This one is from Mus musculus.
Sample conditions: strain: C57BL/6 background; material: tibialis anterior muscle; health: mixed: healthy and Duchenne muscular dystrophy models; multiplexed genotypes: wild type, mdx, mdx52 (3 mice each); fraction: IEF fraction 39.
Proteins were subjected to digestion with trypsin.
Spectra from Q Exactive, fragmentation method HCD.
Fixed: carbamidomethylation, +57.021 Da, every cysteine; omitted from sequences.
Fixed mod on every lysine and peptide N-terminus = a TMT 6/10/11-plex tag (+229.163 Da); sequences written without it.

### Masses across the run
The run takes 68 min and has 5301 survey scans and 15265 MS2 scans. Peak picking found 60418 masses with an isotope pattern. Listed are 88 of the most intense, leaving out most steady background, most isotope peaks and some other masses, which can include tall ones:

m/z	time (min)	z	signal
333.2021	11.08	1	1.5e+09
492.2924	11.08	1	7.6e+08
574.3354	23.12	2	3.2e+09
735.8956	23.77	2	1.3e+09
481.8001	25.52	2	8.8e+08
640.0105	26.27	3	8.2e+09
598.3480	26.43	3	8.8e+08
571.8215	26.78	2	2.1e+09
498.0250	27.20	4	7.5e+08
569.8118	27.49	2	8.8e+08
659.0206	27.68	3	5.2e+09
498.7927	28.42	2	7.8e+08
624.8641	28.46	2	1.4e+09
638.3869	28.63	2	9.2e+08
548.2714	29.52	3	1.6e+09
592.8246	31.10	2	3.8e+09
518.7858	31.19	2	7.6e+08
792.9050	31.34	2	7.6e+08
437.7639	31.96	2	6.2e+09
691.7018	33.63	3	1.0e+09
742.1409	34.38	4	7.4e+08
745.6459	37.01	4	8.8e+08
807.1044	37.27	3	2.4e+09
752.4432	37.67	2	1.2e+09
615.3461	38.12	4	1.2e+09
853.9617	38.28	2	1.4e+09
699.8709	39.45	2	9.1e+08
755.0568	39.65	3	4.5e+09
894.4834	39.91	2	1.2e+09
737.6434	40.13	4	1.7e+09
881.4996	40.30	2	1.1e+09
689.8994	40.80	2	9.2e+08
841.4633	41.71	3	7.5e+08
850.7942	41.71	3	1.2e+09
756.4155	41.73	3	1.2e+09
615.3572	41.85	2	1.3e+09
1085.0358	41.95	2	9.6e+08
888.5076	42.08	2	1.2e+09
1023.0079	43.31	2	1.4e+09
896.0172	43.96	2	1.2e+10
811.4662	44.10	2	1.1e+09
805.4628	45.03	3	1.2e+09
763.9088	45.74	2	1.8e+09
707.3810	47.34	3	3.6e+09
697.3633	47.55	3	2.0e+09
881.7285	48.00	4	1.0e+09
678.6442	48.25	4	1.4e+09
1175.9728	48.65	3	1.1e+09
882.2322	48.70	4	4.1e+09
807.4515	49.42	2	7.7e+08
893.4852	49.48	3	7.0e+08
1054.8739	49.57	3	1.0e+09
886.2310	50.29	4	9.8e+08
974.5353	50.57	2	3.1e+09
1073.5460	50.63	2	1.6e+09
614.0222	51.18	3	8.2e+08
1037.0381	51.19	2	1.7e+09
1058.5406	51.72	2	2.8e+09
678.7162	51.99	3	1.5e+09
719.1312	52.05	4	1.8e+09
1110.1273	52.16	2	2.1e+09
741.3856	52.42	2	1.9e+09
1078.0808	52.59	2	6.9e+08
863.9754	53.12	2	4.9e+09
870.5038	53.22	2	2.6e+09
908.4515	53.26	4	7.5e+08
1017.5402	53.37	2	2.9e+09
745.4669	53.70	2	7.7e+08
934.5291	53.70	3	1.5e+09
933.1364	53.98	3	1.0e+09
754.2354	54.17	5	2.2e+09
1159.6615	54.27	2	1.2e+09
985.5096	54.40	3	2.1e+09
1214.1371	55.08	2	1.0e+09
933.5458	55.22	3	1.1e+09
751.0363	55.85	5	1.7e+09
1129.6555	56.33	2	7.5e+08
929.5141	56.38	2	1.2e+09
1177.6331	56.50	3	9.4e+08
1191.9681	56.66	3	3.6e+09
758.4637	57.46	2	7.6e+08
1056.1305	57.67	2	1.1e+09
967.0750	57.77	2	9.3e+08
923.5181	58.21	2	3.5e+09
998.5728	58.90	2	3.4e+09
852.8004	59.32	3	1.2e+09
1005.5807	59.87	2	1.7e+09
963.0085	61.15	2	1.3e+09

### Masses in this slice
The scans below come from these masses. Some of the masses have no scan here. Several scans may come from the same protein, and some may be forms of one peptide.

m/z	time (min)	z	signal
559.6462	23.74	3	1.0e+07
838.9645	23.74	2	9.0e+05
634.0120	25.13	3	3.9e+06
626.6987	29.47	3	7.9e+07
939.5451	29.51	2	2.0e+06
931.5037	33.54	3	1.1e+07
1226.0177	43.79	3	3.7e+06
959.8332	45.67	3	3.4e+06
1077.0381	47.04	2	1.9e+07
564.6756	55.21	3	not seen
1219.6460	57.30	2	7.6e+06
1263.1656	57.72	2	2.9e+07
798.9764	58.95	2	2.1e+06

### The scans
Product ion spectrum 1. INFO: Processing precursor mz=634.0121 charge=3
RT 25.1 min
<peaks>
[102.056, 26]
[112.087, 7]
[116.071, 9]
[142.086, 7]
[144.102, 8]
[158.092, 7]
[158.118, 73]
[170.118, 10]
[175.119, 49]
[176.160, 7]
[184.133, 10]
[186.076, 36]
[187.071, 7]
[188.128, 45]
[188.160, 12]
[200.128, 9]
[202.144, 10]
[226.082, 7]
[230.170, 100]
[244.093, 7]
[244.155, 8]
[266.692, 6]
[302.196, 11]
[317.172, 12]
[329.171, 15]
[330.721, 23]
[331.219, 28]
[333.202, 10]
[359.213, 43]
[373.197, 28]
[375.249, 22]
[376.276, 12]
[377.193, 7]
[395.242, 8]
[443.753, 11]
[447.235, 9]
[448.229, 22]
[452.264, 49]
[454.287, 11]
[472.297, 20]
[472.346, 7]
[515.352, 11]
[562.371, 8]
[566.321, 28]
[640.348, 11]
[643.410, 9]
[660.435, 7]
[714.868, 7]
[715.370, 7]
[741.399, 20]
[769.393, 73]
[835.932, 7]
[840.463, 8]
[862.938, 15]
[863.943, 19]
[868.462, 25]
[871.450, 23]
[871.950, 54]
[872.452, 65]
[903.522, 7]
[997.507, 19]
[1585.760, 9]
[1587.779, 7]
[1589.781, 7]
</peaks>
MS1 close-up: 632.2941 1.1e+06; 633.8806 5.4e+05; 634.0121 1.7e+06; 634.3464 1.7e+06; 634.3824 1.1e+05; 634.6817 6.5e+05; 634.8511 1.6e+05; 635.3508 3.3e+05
Top hit: AAM(+15.99)NLHNNEAGRK (prob. 35%)
From: Protein Wnt-8b (Wnt8b, Q9WUD6), if the peptide is right
Annotated peaks:
E immonium 102.056
R-NH3 immonium 112.087
cleaved tag 230.170
y2++ 266.692
y4++ 330.721
y1 376.276
y5++ 395.242
y6-NH3++ 443.753
y6++ 452.264
y2-NH3 515.352
y4-NH3 643.410
y4 660.435
y6 903.522
b7 997.507

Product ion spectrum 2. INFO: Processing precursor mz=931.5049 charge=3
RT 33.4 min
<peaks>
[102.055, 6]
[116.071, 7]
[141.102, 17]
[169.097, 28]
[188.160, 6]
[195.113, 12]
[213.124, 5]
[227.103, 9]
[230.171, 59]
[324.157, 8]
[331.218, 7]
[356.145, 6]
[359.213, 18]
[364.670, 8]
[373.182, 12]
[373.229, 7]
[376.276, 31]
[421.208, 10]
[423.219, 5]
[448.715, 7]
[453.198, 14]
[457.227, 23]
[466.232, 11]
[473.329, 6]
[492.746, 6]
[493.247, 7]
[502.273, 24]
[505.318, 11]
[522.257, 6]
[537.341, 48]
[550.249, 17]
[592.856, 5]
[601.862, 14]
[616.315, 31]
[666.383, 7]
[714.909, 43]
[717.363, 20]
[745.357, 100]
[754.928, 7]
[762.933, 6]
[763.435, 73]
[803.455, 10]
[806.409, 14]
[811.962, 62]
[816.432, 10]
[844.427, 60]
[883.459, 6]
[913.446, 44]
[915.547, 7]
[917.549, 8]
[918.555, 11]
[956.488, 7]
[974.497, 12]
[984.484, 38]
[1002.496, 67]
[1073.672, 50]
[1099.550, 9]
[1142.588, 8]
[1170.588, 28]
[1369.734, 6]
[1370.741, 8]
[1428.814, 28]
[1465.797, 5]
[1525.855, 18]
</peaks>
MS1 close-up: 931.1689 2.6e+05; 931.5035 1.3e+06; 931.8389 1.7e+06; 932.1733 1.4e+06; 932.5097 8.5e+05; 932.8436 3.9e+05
Top hit: EE(+14.02)NEVSAPAPPPEEPNKEK (prob. 65%); alternatively E(+14.02)ENEVSAPAPPPEEPNKEK (prob. 20%)
These differ only in where the modification sits.
From: Myosin-binding protein C, slow-type (Mybpc1, Q6P6L5)
Annotated peaks for the leading candidate:
E immonium 102.055
AP-CO internal 141.102
AP internal 169.097
PP internal 195.113
PE internal 227.103
cleaved tag 230.171
PPE internal 324.157
a1 331.218
PEE internal 356.145
b1 359.213
y1 376.276
PPPE internal 421.208
PPEE internal 453.198
b2 502.273
y2 505.318
y5++ 537.341
PPPEE internal 550.249
y6-H2O++ 592.856
y6++ 601.862
b3 616.315
y7++ 666.383
y8++ 714.909
a4 717.363
b4 745.357
y9-NH3++ 754.928
y9++ 763.435
y10-NH3++ 803.455
y10++ 811.962
a5 816.432
b5 844.427
b6-H2O 913.446
a7 974.497
b7-H2O 984.484
b7 1002.496
y5 1073.672
b8 1099.550
a9 1142.588
b9 1170.588
y8 1428.814
y9 1525.855

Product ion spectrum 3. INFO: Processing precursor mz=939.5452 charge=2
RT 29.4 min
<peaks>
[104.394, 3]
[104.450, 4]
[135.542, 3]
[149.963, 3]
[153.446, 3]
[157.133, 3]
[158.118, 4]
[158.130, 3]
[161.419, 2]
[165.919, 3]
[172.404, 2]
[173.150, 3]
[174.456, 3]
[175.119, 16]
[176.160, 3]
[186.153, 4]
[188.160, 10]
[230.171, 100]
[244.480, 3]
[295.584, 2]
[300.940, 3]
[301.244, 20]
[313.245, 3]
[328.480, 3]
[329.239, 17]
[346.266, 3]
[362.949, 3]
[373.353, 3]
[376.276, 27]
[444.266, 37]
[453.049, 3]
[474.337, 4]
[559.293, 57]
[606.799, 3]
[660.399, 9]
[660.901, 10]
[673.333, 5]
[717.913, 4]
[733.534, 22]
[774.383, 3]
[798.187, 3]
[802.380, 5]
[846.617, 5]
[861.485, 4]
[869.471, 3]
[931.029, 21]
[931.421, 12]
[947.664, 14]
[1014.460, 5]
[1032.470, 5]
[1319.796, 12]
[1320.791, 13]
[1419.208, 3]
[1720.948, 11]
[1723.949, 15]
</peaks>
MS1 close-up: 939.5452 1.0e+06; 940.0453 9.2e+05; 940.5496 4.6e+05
Top hit: VDDNEETIKK (prob. 99%)
From: Adenylate kinase isoenzyme 1 (Ak1, Q9R0Y5)
Annotated peaks:
cleaved tag 230.171
a1 301.244
b1 329.239
y1 376.276
b2 444.266
b3 559.293
y7++ 660.399
y7++ isotope 660.901
b4 673.333
y8++ 717.913
y2 733.534
a5 774.383
b5 802.380
y3 846.617
p-NH3++ 931.029
b6 931.421
y4 947.664
b7-H2O 1014.460
b7 1032.470
y7 1319.796
y7 isotope 1320.791

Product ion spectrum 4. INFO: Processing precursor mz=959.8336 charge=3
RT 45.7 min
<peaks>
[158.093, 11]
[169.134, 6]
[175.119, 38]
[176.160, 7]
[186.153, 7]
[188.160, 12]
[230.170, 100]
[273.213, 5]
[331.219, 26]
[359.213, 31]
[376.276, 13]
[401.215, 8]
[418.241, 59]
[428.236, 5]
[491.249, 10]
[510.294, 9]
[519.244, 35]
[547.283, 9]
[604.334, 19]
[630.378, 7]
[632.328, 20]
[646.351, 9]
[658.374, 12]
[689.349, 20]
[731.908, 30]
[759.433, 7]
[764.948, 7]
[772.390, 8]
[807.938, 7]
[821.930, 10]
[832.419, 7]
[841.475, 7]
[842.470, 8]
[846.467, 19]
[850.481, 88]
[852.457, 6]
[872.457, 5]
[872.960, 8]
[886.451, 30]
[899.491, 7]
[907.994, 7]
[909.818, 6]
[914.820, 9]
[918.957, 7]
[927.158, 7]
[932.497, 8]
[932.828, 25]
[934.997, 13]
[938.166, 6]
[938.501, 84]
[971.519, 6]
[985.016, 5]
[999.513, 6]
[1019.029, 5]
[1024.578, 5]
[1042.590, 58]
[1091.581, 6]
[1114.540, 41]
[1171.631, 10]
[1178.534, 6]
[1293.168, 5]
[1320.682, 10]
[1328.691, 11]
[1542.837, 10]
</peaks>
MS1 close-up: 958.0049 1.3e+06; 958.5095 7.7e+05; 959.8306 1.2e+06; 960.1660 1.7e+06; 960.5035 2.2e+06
Top hit: ECLGM(+15.99)NLDGNKEPVSLVESGVR (prob. 99%)
From: tRNA (guanine(6)-N(2))-methyltransferase THUMP3 (Thumpd3, P97770)
Annotated peaks:
y1-NH3 158.093
y1 175.119
cleaved tag 230.170
a1 331.219
b1 359.213
y4-NH3 401.215
y4 418.241
a2 491.249
b2 519.244
y5 547.283
a3 604.334
b3 632.328
y6 646.351
GNKE internal 658.374
b4 689.349
y7 759.433
y12++ 764.948
b5-CH4SO 772.390
y14-H2O++ 841.475
y8 846.467
y14++ 850.481
y15++ 907.994
p-CH4SO+++ 938.501
b7-CH4SO 999.513
y10-H2O 1024.578
y10 1042.590
b8-CH4SO 1114.540
y11 1171.631
b8 1178.534

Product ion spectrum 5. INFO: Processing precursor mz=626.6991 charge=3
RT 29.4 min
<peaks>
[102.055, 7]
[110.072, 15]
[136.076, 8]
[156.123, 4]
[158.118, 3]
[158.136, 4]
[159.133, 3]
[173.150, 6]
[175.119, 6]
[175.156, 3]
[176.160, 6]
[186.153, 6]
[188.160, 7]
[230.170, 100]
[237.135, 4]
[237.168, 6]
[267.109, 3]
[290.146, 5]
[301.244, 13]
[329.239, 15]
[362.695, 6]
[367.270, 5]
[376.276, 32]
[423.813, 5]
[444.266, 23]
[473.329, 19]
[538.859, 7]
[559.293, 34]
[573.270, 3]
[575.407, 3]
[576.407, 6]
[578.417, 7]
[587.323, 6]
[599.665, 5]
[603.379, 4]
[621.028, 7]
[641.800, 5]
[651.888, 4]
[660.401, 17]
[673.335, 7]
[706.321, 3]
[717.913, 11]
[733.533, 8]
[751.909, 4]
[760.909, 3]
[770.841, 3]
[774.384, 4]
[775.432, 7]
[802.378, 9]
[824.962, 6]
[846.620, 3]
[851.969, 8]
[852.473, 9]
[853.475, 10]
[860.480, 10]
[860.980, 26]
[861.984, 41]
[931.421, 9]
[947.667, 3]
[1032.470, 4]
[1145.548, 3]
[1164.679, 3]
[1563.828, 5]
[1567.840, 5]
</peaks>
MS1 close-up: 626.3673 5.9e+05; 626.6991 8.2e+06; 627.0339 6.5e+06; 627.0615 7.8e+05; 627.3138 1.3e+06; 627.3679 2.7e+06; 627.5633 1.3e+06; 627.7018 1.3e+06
Same neutral mass as scan 3, in a different charge state and at about the same time. The peaks in common include scan 3's b6, b7, y1, y2, y3, y4, y7++ and y8++.
Top hit: VDDNEETIKK (prob. 99%)
From: Adenylate kinase isoenzyme 1 (Ak1, Q9R0Y5)
Annotated peaks:
E immonium 102.055
cleaved tag 230.170
a1 301.244
b1 329.239
y2++ 367.270
y1 376.276
y3++ 423.813
b2 444.266
y5++ 538.859
b3 559.293
y6++ 603.379
p-NH3+++ 621.028
y7-NH3++ 651.888
y7++ 660.401
b4 673.335
y8++ 717.913
y2 733.533
b9++ 751.909
a5 774.384
y9++ 775.432
b5 802.378
y3 846.620
b6 931.421
y4 947.667
b7 1032.470
b8 1145.548

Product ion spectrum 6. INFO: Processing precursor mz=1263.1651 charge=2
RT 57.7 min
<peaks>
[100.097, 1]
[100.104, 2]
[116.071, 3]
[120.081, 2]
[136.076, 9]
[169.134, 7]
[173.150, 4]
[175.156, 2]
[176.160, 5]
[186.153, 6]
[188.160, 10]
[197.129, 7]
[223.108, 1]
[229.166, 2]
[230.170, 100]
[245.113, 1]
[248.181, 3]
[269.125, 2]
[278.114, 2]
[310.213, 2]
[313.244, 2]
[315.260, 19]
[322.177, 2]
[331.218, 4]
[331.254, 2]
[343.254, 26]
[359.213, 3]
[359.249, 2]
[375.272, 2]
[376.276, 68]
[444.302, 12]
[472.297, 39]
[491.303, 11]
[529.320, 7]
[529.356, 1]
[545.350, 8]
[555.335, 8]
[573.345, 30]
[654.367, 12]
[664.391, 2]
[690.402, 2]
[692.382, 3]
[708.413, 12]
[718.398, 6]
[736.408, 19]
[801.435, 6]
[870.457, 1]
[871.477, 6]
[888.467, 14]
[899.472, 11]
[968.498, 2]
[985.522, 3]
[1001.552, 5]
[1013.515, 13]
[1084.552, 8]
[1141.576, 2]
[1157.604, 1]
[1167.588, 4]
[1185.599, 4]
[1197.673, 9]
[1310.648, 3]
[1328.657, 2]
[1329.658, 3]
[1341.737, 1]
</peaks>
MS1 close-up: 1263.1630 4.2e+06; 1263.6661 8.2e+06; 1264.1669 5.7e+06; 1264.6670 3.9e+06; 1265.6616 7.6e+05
Top hit: LETYYNATE(+14.02)PVISFYDK (prob. 90%)
From: Adenylate kinase isoenzyme 1 (Ak1, Q9R0Y5)
Annotated peaks:
F immonium 120.081
Y immonium 136.076
PV-CO internal 169.134
PV internal 197.129
cleaved tag 230.170
TE(+14.02) internal 245.113
YN internal 278.114
PVI internal 310.213
a1 315.260
b1 343.254
y1-NH3 359.249
y1 376.276
a2 444.302
b2 472.297
y2 491.303
a3 545.350
b3-H2O 555.335
b3 573.345
y3 654.367
a4 708.413
b4-H2O 718.398
b4 736.408
y4 801.435
y5-H2O 870.457
a5 871.477
y5 888.467
b5 899.472
a6 985.522
y6 1001.552
b6 1013.515
b7 1084.552
a8 1157.604
b8-H2O 1167.588
b8 1185.599
y8 1197.673
b9-H2O 1310.648
b9 1328.657
b9 isotope 1329.658

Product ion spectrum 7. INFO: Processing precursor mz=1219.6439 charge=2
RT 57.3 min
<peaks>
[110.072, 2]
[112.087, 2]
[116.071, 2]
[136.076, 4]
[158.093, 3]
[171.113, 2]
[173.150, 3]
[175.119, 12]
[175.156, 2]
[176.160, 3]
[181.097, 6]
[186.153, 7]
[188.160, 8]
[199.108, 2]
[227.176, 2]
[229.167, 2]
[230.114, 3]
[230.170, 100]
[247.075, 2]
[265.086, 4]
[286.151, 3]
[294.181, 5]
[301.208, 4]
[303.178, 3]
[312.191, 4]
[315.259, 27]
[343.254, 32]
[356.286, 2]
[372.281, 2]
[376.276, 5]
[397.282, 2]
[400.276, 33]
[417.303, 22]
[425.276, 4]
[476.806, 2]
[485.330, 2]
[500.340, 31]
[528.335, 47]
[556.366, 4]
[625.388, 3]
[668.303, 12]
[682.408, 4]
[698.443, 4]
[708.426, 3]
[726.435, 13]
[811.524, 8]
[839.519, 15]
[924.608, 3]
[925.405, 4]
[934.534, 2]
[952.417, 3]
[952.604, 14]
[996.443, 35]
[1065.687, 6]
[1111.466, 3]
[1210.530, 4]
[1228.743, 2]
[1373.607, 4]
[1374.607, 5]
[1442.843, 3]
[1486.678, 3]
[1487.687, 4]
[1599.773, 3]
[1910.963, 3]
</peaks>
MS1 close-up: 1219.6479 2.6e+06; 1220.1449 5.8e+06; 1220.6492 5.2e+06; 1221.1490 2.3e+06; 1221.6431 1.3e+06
Top hit: IGQPTLLLYVDAGAETM(+31.99)TQR (prob. 85%)
From: Adenylate kinase isoenzyme 1 (Ak1, Q9R0Y5)
Annotated peaks:
R-NH3 immonium 112.087
Y immonium 136.076
y1-NH3 158.093
PT-CO internal 171.113
y1 175.119
PT-H2O internal 181.097
PT internal 199.108
LL internal 227.176
TQ internal 230.114
cleaved tag 230.170
TM(+31.99)-H2O internal 247.075
TM(+31.99) internal 265.086
y2-NH3 286.151
PTL-H2O internal 294.181
y2 303.178
PTL internal 312.191
a1 315.259
b1 343.254
a2 372.281
b2 400.276
PTLL internal 425.276
a3 500.340
b3 528.335
b4 625.388
y5 668.303
a5 698.443
b5-H2O 708.426
b5 726.435
a6 811.524
b6 839.519
a7 924.608
y8 925.405
b7 952.604
y9 996.443
b8 1065.687
y10 1111.466
y11 1210.530
b9 1228.743
y12 1373.607
y12 isotope 1374.607
b11 1442.843
y13 1486.678
y13 isotope 1487.687
y14 1599.773
y17 1910.963

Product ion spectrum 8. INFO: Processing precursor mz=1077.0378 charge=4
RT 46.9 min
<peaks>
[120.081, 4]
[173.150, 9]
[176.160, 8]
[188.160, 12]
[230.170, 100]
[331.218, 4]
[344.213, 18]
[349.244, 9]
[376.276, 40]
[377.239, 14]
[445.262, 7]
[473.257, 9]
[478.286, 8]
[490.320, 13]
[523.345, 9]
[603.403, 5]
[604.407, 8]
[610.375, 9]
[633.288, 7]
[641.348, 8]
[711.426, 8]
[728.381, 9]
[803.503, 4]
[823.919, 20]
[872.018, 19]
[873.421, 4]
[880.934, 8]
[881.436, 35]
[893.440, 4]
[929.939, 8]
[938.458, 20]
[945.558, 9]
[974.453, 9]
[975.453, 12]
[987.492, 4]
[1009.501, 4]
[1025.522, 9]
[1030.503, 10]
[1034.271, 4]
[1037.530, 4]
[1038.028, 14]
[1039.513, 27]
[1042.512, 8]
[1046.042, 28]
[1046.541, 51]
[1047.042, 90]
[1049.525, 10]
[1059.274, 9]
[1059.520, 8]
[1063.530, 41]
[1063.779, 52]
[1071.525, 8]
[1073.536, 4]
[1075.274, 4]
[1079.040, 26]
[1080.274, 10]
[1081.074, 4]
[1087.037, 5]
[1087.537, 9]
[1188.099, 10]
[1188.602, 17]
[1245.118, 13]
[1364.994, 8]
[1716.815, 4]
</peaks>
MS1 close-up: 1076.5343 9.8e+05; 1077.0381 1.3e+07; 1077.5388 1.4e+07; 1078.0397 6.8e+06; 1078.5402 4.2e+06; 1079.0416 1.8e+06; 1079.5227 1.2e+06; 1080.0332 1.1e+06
Top hit: unknown

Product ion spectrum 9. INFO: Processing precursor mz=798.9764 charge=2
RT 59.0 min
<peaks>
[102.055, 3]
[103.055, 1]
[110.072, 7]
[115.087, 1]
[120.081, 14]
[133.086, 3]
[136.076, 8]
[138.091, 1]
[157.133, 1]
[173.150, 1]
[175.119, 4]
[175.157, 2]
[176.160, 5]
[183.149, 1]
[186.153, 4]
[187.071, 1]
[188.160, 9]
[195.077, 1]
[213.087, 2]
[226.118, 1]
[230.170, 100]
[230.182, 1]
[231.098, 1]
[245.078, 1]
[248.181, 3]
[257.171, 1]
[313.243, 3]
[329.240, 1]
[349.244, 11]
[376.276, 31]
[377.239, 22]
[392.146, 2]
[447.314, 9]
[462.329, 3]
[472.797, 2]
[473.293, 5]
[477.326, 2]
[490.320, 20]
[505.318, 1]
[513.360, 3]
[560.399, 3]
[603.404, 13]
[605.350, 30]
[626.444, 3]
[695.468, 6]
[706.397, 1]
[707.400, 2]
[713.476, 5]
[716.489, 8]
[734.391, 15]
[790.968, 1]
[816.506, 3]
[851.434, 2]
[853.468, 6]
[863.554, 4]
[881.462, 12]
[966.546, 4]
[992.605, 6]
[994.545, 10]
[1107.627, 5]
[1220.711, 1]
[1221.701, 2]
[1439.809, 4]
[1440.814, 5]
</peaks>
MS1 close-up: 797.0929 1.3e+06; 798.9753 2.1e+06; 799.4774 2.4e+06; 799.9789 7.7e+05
Top hit: FLDEFLLNK (prob. 99%)
From: Unconventional myosin-IXb (Myo9b, Q9QY06)
Annotated peaks:
E immonium 102.055
F immonium 120.081
cleaved tag 230.170
DE internal 245.078
a1 349.244
y1 376.276
b1 377.239
DEF internal 392.146
a2 462.329
y2-NH3 473.293
b2 490.320
y3 603.404
b3 605.350
a4 706.397
y4 716.489
b4 734.391
a5 853.468
y5 863.554
b5 881.462
a6 966.546
y6 992.605
b6 994.545
b7 1107.627
y8 1220.711

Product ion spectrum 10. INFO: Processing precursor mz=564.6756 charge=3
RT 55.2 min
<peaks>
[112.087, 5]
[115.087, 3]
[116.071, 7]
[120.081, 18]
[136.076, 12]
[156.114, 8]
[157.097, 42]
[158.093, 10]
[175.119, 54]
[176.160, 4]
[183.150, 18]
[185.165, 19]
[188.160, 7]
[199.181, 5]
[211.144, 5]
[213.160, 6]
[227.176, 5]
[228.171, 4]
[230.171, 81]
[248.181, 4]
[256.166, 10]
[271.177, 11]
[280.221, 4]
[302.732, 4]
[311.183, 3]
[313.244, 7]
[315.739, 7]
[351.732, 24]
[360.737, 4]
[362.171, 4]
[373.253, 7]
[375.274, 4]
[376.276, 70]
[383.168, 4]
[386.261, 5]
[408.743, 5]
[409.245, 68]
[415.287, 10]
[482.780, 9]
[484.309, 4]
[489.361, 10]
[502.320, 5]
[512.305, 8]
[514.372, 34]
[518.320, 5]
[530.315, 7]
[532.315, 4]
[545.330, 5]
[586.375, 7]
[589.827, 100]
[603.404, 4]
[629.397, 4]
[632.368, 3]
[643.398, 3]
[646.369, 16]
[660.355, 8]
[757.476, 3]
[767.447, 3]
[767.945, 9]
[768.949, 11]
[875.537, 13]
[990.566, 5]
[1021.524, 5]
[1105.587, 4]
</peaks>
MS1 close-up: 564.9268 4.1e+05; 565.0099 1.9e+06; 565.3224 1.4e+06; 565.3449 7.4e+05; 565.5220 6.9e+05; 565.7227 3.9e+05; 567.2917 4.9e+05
Top hit: KDDFVDLLLR (prob. 99%)
From: Serine/threonine-protein phosphatase 6 regulatory subunit 1 (Ppp6r1, Q7TSI3)
Annotated peaks:
R-NH3 immonium 112.087
F immonium 120.081
y1-NH3 158.093
y1 175.119
LL-CO internal 199.181
LL internal 227.176
cleaved tag 230.171
y2-NH3 271.177
b2++ 351.732
DFV internal 362.171
b3++ 409.245
b4++ 482.780
y4 514.372
b5++ 532.315
b6++ 589.827
y5 629.397
b7++ 646.369
y7 875.537
y8 990.566
y9 1105.587

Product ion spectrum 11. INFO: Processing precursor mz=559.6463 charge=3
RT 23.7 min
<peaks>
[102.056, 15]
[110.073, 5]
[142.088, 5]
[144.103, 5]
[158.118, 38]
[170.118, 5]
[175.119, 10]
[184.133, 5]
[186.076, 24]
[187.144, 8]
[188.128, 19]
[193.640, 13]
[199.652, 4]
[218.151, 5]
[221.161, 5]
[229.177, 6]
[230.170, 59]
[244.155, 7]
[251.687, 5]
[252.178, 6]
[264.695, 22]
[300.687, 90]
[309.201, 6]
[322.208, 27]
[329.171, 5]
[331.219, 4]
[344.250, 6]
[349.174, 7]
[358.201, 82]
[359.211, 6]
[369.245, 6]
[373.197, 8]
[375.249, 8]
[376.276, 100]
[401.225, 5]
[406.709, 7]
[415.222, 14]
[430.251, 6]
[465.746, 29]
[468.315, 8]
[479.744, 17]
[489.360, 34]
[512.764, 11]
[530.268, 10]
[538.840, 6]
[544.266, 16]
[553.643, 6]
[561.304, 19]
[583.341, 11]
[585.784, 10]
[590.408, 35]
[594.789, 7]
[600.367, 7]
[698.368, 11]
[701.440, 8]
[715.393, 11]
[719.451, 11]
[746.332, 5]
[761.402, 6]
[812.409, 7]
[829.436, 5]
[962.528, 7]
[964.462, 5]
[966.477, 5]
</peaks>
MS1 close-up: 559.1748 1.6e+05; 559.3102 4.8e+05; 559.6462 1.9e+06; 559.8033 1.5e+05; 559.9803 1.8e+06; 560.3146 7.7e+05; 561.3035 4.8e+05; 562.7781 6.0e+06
Top hit: RVDDNEETIK (prob. 99%)
From: Adenylate kinase isoenzyme 1 (Ak1, Q9R0Y5)
Annotated peaks:
E immonium 102.056
b1++ 193.640
cleaved tag 230.170
b3++ 300.687
b4++ 358.201
y1 376.276
b5-NH3++ 406.709
b5++ 415.222
b2-NH3 468.315
b6++ 479.744
y2 489.360
b7++ 544.266
p-H2O+++ 553.643
b3-NH3 583.341
b8-H2O++ 585.784
y3 590.408
b8++ 594.789
b3 600.367
b4-NH3 698.368
y4-H2O 701.440
b4 715.393
y4 719.451
b5-NH3 812.409
b5 829.436
y6 962.528

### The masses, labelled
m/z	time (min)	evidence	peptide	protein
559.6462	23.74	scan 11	RVDDNEETIK	Ak1
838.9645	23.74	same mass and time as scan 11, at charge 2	RVDDNEETIK	Ak1
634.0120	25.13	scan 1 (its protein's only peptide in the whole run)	AAM(+15.99)NLHNNEAGRK (only a guess)	Wnt8b, if the peptide is right (rests on one peptide)
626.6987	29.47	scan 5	VDDNEETIKK	Ak1
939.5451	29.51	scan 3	VDDNEETIKK	Ak1
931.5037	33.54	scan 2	EE(+14.02)NEVSAPAPPPEEPNKEK (site uncertain)	Mybpc1
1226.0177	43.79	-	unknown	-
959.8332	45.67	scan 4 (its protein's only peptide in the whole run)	ECLGM(+15.99)NLDGNKEPVSLVESGVR	Thumpd3 (rests on one peptide)
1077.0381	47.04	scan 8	unknown	-
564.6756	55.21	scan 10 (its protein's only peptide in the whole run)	KDDFVDLLLR	Ppp6r1 (rests on one peptide)
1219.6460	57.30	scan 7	IGQPTLLLYVDAGAETM(+31.99)TQR	Ak1
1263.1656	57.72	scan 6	LETYYNATE(+14.02)PVISFYDK	Ak1
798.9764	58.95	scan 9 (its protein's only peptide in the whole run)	FLDEFLLNK	Myo9b (rests on one peptide)

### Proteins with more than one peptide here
- Scans 3, 5, 6, 7 and 11: 4 peptides of Adenylate kinase isoenzyme 1 (Ak1, Q9R0Y5). These scans cover residues 109-128, 138-148 and 150-166 of its 194 residues.